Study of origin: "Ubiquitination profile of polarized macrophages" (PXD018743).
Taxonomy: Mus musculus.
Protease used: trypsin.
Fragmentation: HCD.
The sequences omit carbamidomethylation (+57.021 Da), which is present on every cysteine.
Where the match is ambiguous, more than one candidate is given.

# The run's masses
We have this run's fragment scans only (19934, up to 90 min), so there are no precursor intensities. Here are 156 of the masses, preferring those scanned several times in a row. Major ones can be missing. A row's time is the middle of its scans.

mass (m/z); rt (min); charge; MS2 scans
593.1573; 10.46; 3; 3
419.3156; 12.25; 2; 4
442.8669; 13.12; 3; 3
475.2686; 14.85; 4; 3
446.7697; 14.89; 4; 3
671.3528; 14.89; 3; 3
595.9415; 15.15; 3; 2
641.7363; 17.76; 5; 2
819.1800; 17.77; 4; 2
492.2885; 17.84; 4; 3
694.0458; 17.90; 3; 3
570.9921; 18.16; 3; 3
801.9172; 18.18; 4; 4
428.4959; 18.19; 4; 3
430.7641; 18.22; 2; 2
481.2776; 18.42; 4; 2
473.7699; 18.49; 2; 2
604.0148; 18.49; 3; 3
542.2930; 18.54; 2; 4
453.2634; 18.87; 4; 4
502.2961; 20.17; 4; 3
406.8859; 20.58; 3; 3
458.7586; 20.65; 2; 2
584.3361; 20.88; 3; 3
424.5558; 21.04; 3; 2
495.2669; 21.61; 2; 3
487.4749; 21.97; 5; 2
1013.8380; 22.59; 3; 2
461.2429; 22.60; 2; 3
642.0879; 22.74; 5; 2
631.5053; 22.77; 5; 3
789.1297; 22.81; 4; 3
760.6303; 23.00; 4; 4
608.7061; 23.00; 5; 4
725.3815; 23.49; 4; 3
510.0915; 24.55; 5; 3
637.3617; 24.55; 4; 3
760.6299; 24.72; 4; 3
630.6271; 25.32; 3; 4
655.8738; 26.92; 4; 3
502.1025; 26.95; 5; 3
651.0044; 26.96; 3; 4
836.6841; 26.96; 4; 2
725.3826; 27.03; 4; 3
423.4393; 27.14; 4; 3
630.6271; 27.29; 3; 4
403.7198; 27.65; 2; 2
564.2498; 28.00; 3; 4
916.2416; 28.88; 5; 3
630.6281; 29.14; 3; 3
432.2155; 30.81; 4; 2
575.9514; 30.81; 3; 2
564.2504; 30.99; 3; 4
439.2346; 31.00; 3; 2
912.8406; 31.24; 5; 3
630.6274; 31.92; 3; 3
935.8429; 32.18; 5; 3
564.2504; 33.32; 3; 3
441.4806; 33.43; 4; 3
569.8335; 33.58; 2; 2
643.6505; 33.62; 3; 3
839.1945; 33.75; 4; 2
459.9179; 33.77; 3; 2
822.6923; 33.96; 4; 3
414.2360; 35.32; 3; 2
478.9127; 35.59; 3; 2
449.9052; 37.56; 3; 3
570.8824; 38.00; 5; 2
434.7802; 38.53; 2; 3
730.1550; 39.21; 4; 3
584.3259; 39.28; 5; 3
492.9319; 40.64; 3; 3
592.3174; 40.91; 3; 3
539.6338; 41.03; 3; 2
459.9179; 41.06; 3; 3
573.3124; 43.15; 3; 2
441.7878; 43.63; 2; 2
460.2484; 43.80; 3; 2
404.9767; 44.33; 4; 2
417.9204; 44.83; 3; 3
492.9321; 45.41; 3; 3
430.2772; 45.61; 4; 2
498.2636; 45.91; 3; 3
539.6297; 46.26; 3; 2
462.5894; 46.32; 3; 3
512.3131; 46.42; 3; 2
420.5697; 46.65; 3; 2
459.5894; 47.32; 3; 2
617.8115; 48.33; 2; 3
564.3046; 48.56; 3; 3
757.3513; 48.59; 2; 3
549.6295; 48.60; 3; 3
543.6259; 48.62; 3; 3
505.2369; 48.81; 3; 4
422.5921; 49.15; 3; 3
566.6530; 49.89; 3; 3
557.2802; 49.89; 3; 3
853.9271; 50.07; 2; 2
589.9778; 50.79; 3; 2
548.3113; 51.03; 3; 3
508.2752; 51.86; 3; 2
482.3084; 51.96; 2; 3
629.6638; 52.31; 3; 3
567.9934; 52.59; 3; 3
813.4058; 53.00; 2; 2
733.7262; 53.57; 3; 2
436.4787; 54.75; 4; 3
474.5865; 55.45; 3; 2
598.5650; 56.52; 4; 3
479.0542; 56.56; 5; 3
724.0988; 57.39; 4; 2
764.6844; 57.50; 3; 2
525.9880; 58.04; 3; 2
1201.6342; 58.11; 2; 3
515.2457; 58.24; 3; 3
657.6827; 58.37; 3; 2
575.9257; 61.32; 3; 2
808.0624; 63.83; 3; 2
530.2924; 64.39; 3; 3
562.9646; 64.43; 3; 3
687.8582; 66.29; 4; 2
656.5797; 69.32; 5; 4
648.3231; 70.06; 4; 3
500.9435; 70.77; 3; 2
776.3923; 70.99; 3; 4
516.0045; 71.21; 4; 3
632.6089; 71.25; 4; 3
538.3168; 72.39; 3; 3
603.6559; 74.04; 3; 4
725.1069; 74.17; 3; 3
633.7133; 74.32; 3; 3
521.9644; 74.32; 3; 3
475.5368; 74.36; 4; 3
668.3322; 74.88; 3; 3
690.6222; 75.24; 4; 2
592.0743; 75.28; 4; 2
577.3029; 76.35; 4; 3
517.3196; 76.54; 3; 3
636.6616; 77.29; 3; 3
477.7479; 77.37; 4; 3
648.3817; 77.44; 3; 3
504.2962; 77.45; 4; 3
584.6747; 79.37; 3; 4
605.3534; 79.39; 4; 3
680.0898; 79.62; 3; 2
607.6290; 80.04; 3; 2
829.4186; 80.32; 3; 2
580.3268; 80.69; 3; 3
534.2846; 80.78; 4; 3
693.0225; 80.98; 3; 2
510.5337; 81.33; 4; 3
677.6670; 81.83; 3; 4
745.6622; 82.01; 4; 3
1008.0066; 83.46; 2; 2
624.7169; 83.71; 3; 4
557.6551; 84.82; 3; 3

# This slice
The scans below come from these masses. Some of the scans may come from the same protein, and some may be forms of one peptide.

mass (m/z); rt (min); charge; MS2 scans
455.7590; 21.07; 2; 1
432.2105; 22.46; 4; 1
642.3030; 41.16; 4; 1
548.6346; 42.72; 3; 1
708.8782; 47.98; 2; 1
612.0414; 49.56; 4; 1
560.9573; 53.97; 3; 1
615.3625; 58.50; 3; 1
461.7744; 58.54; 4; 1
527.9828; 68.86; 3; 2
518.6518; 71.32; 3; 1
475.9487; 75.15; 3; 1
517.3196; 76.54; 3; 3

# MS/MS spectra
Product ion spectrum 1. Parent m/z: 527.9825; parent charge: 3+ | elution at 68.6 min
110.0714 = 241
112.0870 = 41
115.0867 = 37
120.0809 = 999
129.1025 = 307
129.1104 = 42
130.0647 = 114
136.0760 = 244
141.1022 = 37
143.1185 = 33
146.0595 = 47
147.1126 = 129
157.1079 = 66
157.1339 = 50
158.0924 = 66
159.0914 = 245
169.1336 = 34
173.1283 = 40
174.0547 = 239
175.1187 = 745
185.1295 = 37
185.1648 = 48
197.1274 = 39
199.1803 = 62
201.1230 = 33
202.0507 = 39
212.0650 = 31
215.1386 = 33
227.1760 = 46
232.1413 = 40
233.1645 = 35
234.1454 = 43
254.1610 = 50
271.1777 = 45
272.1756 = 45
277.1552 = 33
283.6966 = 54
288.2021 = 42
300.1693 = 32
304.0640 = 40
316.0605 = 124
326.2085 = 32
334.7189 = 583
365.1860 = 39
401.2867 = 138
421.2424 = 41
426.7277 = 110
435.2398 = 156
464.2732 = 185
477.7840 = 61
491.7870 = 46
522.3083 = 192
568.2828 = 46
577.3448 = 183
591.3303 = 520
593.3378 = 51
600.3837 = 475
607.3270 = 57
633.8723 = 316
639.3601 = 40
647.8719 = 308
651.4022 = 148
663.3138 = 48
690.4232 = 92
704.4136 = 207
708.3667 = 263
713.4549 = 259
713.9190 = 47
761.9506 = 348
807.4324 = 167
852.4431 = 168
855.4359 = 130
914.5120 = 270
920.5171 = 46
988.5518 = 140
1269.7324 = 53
Ranked matches:
- RRPALGW(+31.99)LAQLLR (90%)
Peak assignments:
- 175.1187: y1
- 591.3303: b10^2
- 600.3837: y5
- 647.8719: b11^2
- 914.5120: y7-NH3
- 159.0914: imm. W
- 704.4136: b12^2
- 522.3083: prec-NH3^3
- 464.2732: b4-NH3
- 852.4431: b7-NH3
- 435.2398: b7^2
- 651.4022: b6
- 988.5518: y8
- 401.2867: y3
- 426.7277: b7-NH3^2
- 158.0924: y1-NH3
- 157.1079: b2^2
- 199.1803: int LL-CO
- 1269.7324: y11
- 254.1610: int RP
- 157.1339: int AL-CO
- 227.1760: int LL
- 491.7870: b8^2
- 271.1777: y2-NH3
- 288.2021: y2
- 112.0870: imm. R-NH3
- 639.3601: b11-NH3^2
- 185.1295: int AL
- 326.2085: b6^2

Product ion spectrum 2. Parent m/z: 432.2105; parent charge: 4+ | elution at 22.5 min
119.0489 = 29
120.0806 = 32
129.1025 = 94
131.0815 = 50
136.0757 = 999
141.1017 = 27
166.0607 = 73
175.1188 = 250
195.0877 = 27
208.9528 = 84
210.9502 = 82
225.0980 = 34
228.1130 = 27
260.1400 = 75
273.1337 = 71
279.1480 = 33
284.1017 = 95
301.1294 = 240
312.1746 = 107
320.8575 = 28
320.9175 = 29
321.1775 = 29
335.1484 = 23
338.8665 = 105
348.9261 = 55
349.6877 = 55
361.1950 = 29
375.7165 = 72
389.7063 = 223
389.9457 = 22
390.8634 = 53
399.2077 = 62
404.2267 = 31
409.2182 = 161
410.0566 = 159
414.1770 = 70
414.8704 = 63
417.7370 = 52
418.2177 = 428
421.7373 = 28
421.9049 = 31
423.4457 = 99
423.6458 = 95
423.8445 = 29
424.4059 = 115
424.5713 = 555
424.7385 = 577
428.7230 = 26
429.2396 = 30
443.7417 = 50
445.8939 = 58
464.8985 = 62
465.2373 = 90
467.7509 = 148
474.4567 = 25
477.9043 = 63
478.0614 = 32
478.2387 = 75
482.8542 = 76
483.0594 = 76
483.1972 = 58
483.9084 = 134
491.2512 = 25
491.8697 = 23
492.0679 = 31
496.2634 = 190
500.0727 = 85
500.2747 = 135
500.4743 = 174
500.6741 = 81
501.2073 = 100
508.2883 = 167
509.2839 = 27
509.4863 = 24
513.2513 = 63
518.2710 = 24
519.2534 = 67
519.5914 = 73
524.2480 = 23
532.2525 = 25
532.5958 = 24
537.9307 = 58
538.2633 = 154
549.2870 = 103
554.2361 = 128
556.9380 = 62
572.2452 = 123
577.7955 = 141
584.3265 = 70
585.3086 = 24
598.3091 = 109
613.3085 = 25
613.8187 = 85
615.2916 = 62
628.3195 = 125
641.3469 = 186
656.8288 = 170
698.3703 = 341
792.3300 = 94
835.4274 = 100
Ranked matches:
- (+42.01)-AYHSAYGVHGSK(+114.04)HR (99%)
Peak assignments:
- 136.0757: imm. Y
- 418.2177: y6^2
- 698.3703: y5
- 175.1188: y1
- 301.1294: int YH
- 496.2634: y8^2
- 641.3469: y4
- 656.8288: y11^2
- 538.2633: y13^3
- 467.7509: y7^2
- 577.7955: y9^2
- 483.9084: y12^3
- 554.2361: b5-H2O
- 572.2452: b5
- 312.1746: y2
- 835.4274: y6
- 501.2073: b4
- 792.3300: b7
- 273.1337: int YH-CO
- 414.1770: b3
- 483.1972: b4-H2O
- 349.6877: y5^2
- 225.0980: int HS
- 279.1480: y6^3
- 321.1775: y4^2
- 195.0877: int HG
- 613.3085: y10^2

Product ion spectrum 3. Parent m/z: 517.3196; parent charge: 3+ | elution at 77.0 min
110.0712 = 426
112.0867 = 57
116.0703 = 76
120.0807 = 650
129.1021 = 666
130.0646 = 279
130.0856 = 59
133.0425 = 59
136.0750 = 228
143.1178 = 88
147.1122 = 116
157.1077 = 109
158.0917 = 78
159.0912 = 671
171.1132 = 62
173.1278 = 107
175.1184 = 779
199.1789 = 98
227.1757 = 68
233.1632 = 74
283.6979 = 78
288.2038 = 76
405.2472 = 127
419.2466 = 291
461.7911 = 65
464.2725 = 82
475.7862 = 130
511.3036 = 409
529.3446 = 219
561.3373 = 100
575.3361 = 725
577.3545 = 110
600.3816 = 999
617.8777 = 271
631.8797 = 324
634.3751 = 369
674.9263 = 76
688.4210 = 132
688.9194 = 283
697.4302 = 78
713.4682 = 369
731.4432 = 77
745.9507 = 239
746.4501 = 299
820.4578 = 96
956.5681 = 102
Compared with scan 1, this peptide measures about 31.99 Da lighter. Recurring here: scan 1's b2^2, y1, y2 and y5. Moved by the same mass, divided by the ion's charge: that scan's b7^2 to 419.2466, b8^2 to 475.7862, b10^2 to 575.3361, b11^2 to 631.8797, b12^2 to 688.4210.
Ranked matches:
- RRPALGWLAQLLR (99%)
Peak assignments:
- 600.3816: y5
- 175.1184: y1
- 575.3361: b10^2
- 159.0912: imm. W
- 511.3036: b9^2
- 634.3751: b6-NH3
- 713.4682: y6
- 631.8797: b11^2
- 419.2466: b7^2
- 688.9194: y12-NH3^2
- 529.3446: y4
- 688.4210: b12^2
- 475.7862: b8^2
- 577.3545: b5-NH3
- 157.1077: b2^2
- 956.5681: y8
- 199.1789: int LL-CO
- 820.4578: b7-NH3
- 143.1178: int LG-CO
- 464.2725: b4-NH3
- 697.4302: y12^2
- 158.0917: y1-NH3
- 288.2038: y2
- 227.1757: int LL
- 171.1132: int LG
- 112.0867: imm. R-NH3

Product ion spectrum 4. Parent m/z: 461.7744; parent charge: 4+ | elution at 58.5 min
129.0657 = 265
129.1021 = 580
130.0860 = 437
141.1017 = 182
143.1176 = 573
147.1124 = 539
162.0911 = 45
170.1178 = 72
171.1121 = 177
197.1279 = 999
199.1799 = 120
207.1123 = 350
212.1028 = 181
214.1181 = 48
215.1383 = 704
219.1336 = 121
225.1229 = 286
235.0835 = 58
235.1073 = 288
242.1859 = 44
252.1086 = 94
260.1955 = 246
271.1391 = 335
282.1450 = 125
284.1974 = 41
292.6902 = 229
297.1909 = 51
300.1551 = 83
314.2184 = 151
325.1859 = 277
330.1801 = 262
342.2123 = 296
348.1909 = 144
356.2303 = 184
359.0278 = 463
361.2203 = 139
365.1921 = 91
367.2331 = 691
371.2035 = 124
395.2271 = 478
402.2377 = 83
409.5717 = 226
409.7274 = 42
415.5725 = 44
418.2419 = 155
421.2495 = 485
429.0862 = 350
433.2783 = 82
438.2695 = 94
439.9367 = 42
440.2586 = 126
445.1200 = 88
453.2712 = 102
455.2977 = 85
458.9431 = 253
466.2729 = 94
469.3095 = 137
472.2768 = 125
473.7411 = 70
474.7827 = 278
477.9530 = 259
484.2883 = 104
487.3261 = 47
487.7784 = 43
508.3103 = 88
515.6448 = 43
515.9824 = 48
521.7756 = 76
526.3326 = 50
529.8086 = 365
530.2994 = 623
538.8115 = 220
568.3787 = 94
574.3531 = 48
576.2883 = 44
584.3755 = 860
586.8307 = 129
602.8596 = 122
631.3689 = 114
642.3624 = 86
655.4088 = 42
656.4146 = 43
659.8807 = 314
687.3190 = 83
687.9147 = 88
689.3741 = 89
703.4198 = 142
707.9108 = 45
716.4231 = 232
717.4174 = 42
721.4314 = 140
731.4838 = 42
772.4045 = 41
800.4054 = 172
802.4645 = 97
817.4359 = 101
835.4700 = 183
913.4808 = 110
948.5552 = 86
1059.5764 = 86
Ranked matches:
- EIGLLK(+114.04)QLNHPNIIK (99%)
Peak assignments:
- 584.3755: y5
- 215.1383: a2
- 530.2994: y9-NH3^2
- 129.1021: y1-H2O
- 147.1124: y1
- 395.2271: b4-H2O
- 130.0860: y1-NH3
- 659.8807: y10^2
- 225.1229: b2-H2O
- 474.7827: y8^2
- 325.1859: int PNI
- 477.9530: y11^3
- 260.1955: y2
- 716.4231: y11^2
- 292.6902: y5^2
- 538.8115: y9^2
- 835.4700: y7
- 418.2419: y7^2
- 721.4314: y6
- 361.2203: y6^2
- 469.3095: y4-H2O
- 440.2586: y10^3
- 282.1450: b3-H2O
- 484.2883: int LK(+114.04)Q
- 438.2695: int PNII
- 466.2729: y8-NH3^2
- 365.1921: int LNH
- 508.3103: b5-H2O
- 948.5552: y8
- 300.1551: b3
- 526.3326: int GLLK(+114.04)
- 515.9824: y12^3 M+1
- 487.3261: y4
- 707.9108: y11-NH3^2
- 242.1859: y2-H2O
- 515.6448: y12^3
- 409.7274: y7-NH3^2
- 284.1974: int IGL

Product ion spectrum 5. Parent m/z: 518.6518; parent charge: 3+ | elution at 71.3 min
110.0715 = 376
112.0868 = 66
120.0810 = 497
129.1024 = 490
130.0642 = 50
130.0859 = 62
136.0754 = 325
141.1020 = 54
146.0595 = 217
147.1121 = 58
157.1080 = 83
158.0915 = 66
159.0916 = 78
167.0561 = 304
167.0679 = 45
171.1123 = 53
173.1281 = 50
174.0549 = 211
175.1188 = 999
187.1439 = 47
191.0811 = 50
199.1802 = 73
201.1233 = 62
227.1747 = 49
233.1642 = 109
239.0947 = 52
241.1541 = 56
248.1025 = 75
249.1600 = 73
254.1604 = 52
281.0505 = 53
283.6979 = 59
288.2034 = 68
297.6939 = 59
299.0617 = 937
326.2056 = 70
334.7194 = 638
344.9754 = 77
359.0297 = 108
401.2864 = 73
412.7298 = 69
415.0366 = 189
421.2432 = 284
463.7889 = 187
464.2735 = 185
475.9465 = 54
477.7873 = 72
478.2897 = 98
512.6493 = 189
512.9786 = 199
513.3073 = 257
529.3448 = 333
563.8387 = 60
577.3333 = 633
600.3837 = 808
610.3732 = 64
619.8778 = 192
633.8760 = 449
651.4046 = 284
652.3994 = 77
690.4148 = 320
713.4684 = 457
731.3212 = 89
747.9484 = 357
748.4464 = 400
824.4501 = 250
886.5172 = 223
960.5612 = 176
Relative to scan 3, this peptide measures about 4.00 Da heavier. Shared peaks include scan 3's b2^2, y1, y2, y4, y5 and y6. Moved by the same mass, divided by the ion's charge: scan 3's b7^2 to 421.2432, b8^2 to 477.7873, b9^2 to 513.3073, b10^2 to 577.3333, b11^2 to 633.8760.
Ranked matches:
- RRPALGW(+3.99)LAQLLR (90%)
Peak assignments:
- 175.1188: y1
- 600.3837: y5
- 577.3333: b10^2
- 713.4684: y6
- 633.8760: b11^2
- 529.3448: y4
- 690.4148: b12^2
- 651.4046: b6
- 421.2432: b7^2
- 513.3073: b9^2
- 824.4501: b7-NH3
- 886.5172: y7-NH3
- 512.9786: prec-NH3^3
- 512.6493: prec-H2O^3
- 464.2735: b4-NH3
- 960.5612: y8
- 157.1080: b2^2
- 159.0916: imm. W
- 248.1025: int GW(+3.99)
- 401.2864: y3
- 199.1802: int LL-CO
- 477.7873: b8^2
- 326.2056: b6^2
- 412.7298: b7-NH3^2
- 288.2034: y2
- 112.0868: imm. R-NH3
- 158.0915: y1-NH3
- 297.6939: b5^2
- 241.1541: b4^2
- 171.1123: int LG
- 254.1604: int RP
- 227.1747: int LL

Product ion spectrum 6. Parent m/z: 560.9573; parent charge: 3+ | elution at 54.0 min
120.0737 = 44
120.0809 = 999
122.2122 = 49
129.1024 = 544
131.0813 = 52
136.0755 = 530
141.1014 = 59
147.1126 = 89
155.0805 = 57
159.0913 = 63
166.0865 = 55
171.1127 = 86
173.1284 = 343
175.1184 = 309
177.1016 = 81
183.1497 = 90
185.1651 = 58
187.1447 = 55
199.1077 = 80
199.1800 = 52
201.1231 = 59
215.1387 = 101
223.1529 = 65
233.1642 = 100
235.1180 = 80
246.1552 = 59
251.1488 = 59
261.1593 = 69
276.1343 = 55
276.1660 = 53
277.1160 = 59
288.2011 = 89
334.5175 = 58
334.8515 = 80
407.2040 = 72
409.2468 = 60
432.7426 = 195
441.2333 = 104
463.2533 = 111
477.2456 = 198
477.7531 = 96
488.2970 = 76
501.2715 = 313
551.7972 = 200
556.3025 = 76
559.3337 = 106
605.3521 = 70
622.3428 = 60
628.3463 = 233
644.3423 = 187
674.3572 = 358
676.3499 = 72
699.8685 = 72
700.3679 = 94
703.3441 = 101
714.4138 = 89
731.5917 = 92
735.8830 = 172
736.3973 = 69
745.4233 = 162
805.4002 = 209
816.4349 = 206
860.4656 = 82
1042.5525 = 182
Ranked matches:
- KVQIFEMMDAK(+114.04)AR (99%)
Peak assignments:
- 120.0809: imm. F
- 674.3572: y5
- 175.1184: y1
- 805.4002: y6
- 745.4233: b6
- 559.3337: y4
- 488.2970: y3
- 246.1552: y2

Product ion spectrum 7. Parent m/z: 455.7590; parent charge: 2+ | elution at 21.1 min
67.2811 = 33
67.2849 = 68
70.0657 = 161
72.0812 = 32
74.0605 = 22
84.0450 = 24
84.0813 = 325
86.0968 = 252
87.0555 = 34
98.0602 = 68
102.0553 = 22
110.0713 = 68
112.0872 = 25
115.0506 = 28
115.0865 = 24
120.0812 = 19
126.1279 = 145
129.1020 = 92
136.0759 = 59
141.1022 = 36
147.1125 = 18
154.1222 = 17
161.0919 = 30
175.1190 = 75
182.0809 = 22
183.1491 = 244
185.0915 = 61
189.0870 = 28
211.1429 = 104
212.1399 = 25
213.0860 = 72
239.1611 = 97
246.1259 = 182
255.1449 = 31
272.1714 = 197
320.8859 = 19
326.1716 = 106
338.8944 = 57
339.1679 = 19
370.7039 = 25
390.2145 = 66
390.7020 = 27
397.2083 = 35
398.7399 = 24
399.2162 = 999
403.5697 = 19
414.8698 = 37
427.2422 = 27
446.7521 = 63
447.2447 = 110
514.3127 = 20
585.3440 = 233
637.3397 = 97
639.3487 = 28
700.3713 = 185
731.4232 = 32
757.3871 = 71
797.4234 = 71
Ranked matches: no reliable match

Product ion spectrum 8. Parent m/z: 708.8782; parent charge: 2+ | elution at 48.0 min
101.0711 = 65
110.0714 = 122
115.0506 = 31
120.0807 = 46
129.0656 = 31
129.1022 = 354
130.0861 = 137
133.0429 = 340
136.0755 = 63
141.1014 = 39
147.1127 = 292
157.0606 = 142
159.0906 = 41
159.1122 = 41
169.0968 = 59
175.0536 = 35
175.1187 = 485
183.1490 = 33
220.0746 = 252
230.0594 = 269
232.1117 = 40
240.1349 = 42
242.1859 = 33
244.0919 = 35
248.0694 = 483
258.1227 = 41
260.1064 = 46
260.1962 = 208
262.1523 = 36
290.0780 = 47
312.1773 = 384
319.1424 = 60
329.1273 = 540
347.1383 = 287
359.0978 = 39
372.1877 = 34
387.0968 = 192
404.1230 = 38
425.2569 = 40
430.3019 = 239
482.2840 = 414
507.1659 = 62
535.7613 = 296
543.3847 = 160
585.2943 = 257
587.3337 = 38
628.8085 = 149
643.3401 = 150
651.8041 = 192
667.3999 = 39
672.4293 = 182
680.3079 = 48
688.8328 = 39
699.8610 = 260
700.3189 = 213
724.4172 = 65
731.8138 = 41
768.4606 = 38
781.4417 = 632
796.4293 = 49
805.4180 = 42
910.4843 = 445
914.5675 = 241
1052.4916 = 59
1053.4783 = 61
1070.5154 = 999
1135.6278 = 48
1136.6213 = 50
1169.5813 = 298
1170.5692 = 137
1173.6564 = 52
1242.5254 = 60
Ranked matches:
- QDCVK(+114.04)EIGLLK (99%)
Peak assignments:
- 129.1022: y1-H2O
- 133.0429: imm. C(cam)
- 147.1127: y1
- 914.5675: y7
- 430.3019: y4
- 260.1962: y2
- 387.0968: b3-NH3
- 672.4293: y6
- 543.3847: y5
- 130.0861: y1-NH3
- 101.0711: a1
- 1173.6564: y9
- 404.1230: b3
- 587.3337: y9^2
- 244.0919: b2
- 242.1859: y2-H2O

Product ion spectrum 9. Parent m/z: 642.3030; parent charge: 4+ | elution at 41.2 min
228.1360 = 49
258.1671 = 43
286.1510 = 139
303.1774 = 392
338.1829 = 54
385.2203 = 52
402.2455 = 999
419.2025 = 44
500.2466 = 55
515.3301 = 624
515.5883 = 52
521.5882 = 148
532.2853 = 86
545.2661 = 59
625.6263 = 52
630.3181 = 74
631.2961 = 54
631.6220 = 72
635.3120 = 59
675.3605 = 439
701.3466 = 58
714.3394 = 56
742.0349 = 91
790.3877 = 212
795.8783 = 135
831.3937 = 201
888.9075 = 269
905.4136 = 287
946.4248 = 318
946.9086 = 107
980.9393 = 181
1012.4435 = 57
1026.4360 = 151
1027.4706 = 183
Ranked matches:
- FDRLPCTHK(+114.04)GTYADDCLVQR (99%)
Peak assignments:
- 402.2455: y3
- 515.3301: y4
- 675.3605: y5
- 303.1774: y2
- 946.4248: b15^2
- 905.4136: y7
- 888.9075: b14^2
- 790.3877: y6
- 831.3937: b13^2
- 1027.4706: b8
- 1026.4360: b16^2
- 286.1510: y2-NH3
- 795.8783: b12^2
- 532.2853: b4
- 635.3120: b9^2
- 714.3394: b11^2
- 338.1829: y5^2
- 385.2203: y3-NH3
- 228.1360: int VQ
- 419.2025: b3
- 258.1671: y4^2

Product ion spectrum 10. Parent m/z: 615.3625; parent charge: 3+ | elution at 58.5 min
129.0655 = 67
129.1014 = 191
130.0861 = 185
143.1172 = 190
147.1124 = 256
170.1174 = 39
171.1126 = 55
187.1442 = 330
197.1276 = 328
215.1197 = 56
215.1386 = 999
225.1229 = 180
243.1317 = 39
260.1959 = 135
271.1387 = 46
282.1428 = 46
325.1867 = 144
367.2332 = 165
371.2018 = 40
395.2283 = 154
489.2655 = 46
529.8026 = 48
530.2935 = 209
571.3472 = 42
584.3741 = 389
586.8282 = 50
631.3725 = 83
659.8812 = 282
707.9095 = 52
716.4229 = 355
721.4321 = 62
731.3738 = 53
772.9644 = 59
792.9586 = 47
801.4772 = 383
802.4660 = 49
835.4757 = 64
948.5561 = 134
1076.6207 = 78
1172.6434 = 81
The same neutral mass as scan 4, at another charge and at about the same time. Recurring here: scan 4's y1, y2, y5, y6, y7, y8, y10^2 and y11^2.
Ranked matches:
- EIGLLK(+114.04)QLNHPNIIK (99%)
Peak assignments:
- 215.1386: a2
- 584.3741: y5
- 801.4772: y13^2
- 716.4229: y11^2
- 187.1442: y3^2
- 659.8812: y10^2
- 147.1124: y1
- 129.1014: y1-H2O
- 143.1172: int IG-CO
- 130.0861: y1-NH3
- 225.1229: b2-H2O
- 395.2283: b4-H2O
- 325.1867: int PNI
- 260.1959: y2
- 948.5561: y8
- 1076.6207: y9
- 835.4757: y7
- 721.4321: y6
- 772.9644: y12^2
- 171.1126: int IG
- 707.9095: y11-NH3^2
- 282.1428: b3-H2O
- 371.2018: int K(+114.04)Q
- 243.1317: b2

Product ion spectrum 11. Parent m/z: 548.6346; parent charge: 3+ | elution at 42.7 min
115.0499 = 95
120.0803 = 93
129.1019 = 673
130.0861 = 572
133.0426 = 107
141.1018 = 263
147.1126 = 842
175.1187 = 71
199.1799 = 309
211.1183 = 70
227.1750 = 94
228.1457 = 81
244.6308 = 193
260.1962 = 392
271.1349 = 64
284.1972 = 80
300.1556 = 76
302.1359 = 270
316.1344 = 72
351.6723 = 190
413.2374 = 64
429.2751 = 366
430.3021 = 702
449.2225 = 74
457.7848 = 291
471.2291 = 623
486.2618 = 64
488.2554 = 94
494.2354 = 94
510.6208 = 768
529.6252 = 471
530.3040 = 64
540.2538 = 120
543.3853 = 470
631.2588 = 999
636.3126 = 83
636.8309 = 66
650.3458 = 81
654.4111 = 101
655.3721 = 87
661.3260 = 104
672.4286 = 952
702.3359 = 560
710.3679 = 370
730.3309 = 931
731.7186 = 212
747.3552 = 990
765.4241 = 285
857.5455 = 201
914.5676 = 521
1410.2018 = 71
Relative to scan 8, the neutral mass is about 227.14 Da heavier. The peaks in common include scan 8's y1, y2, y4, y5, y6 and y7. Shifted by that mass: scan 8's b2 to 471.2291 (b4 here), b3 to 631.2588 (b5 here).
Ranked matches:
- ARQDCVK(+114.04)EIGLLK (99%)
Peak assignments:
- 631.2588: b5
- 672.4286: y6
- 730.3309: b6
- 147.1126: y1
- 430.3021: y4
- 129.1019: y1-H2O
- 471.2291: b4
- 130.0861: y1-NH3
- 702.3359: a6
- 914.5676: y7
- 543.3853: y5
- 260.1962: y2
- 199.1799: int LL-CO
- 457.7848: y7^2
- 133.0426: imm. C(cam)
- 654.4111: y6-H2O
- 227.1750: int LL
- 636.3126: b10^2
- 228.1457: b2
- 284.1972: int IGL
- 300.1556: int EIG
- 316.1344: b5^2
- 211.1183: b2-NH3
- 413.2374: int EIGL

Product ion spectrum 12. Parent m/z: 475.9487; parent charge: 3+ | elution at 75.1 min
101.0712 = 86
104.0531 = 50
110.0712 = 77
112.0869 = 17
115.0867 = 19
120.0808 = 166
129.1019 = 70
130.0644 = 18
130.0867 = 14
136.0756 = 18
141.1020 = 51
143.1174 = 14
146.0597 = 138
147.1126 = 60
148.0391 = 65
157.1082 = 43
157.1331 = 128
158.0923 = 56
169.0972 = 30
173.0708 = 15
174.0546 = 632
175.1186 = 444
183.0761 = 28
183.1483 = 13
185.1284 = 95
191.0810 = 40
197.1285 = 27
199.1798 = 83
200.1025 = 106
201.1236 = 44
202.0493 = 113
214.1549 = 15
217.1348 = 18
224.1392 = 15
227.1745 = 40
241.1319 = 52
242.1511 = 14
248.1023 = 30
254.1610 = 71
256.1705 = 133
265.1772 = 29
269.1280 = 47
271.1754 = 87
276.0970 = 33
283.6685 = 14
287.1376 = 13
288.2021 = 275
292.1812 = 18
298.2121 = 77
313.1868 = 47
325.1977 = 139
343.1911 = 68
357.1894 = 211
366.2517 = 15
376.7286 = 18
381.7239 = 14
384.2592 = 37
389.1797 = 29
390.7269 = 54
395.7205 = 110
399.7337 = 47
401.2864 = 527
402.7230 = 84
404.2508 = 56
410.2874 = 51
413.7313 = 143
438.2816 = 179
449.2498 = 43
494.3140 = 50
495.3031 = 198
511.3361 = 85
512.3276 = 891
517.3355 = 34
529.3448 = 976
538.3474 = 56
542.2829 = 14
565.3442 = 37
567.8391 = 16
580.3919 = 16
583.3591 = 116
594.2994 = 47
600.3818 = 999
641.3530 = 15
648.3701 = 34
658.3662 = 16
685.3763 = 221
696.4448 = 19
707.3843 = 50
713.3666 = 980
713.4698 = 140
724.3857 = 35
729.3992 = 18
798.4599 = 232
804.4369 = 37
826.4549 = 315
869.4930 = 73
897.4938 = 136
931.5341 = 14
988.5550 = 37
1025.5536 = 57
Relative to scan 1, the neutral mass is about 156.10 Da lighter. The peaks in common include that scan's y1, y2, y3, y5 and y8. Moved by the same mass, divided by the ion's charge: scan 1's b6 to 495.3031 (b5 here), b7^2 to 357.1894 (b6^2 here), b8^2 to 413.7313 (b7^2 here).
Ranked matches:
- RPALGW(+31.99)LAQLLR (90%)
Peak assignments:
- 600.3818: y5
- 713.3666: b6
- 529.3448: y4
- 401.2864: y3
- 175.1186: y1
- 826.4549: b7
- 288.2021: y2
- 798.4599: a7
- 685.3763: a6
- 357.1894: b6^2
- 495.3031: b5
- 438.2816: b4
- 413.7313: b7^2
- 713.4698: y6
- 325.1977: b3
- 897.4938: b8
- 157.1331: int AL-CO
- 583.3591: y5-NH3
- 200.1025: int AQ
- 185.1284: int AL
- 271.1754: y2-NH3
- 101.0712: imm. Q
- 511.3361: y4-H2O
- 199.1798: int LL-CO
- 869.4930: a8
- 254.1610: b2
- 1025.5536: b9
- 158.0923: y1-NH3
- 141.1020: int PA-CO
- 410.2874: a4
- 313.1868: int LAQ
- 449.2498: b8^2
- 157.1082: y1-H2O
- 227.1745: int LL
- 384.2592: y3-NH3
- 988.5550: y8
- 276.0970: int GW(+31.99)
- 169.0972: int PA
- 248.1023: int GW(+31.99)-CO
- 389.1797: int LGW(+31.99)
- 265.1772: y4^2
- 696.4448: y6-NH3
- 292.1812: y5-NH3^2
- 112.0869: imm. R-NH3
- 214.1549: int QL-CO
- 931.5341: y7
- 242.1511: int QL

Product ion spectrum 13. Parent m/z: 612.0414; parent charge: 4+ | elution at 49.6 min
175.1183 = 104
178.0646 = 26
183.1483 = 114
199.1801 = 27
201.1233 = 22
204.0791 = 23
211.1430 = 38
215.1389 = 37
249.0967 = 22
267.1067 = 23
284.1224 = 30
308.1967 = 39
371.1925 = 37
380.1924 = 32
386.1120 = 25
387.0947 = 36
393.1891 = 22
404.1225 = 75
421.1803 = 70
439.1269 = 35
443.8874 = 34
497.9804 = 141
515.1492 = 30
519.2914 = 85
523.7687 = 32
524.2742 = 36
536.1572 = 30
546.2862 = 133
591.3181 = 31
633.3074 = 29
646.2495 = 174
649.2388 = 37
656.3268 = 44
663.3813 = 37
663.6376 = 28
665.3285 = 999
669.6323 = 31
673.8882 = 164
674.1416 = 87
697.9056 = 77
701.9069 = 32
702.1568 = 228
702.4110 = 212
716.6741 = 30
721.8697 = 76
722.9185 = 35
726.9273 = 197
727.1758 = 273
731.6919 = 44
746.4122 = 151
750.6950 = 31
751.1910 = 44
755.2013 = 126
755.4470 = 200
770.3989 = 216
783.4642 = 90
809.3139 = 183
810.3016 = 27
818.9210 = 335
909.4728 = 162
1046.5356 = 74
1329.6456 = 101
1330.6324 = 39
Ranked matches:
- IEQCDYPPLPGEHYSEK(+114.04)LR (99%)
Peak assignments:
- 665.3285: y10^2
- 818.9210: y13^2
- 770.3989: y12^2
- 809.3139: b6
- 646.2495: b5
- 909.4728: y6
- 746.4122: y5
- 546.2862: y13^3
- 183.1483: int PL-CO
- 175.1183: y1
- 1329.6456: y10
- 721.8697: y11^2
- 404.1225: int QCD
- 1046.5356: y7
- 421.1803: int PGEH
- 656.3268: y10-H2O^2
- 308.1967: int PPL
- 211.1430: int PL
- 371.1925: b3
- 215.1389: a2
- 524.2742: y7^2 M+1
- 439.1269: int CDY
- 443.8874: y10^3
- 523.7687: y7^2
- 284.1224: int PGE
- 267.1067: int EH
- 249.0967: int EH-H2O

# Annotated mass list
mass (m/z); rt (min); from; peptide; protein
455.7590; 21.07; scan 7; not assigned; -
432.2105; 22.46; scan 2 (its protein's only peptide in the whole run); (+42.01)-AYHSAYGVHGSK(+114.04)HR; Yif1a (rests on one peptide)
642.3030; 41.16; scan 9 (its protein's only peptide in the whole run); FDRLPCTHK(+114.04)GTYADDCLVQR; Fcf1 (rests on one peptide)
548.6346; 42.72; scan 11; ARQDCVK(+114.04)EIGLLK; Nek6
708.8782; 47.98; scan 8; QDCVK(+114.04)EIGLLK; Nek6
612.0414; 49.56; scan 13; IEQCDYPPLPGEHYSEK(+114.04)LR; Nek6
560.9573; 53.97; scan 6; KVQIFEMMDAK(+114.04)AR; Nek6
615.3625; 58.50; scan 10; EIGLLK(+114.04)QLNHPNIIK; Nek6
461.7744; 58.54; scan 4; EIGLLK(+114.04)QLNHPNIIK; Nek6
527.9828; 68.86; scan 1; RRPALGW(+31.99)LAQLLR; Zfpl1
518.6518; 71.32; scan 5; RRPALGW(+3.99)LAQLLR; Zfpl1
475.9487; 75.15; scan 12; RPALGW(+31.99)LAQLLR; Zfpl1
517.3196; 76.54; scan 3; RRPALGWLAQLLR; Zfpl1

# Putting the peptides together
- Scans 1, 3, 5 and 12: 2 peptides of Zinc finger protein-like 1 (Zfpl1, Q9DB43). These scans cover residues 237-249 of its 310 residues.
- Scans 4, 6, 8, 10, 11 and 13: 5 peptides of Serine/threonine-protein kinase Nek6 (Nek6, Q9ES70). These scans cover residues 75-107 and 261-279 of its 313 residues.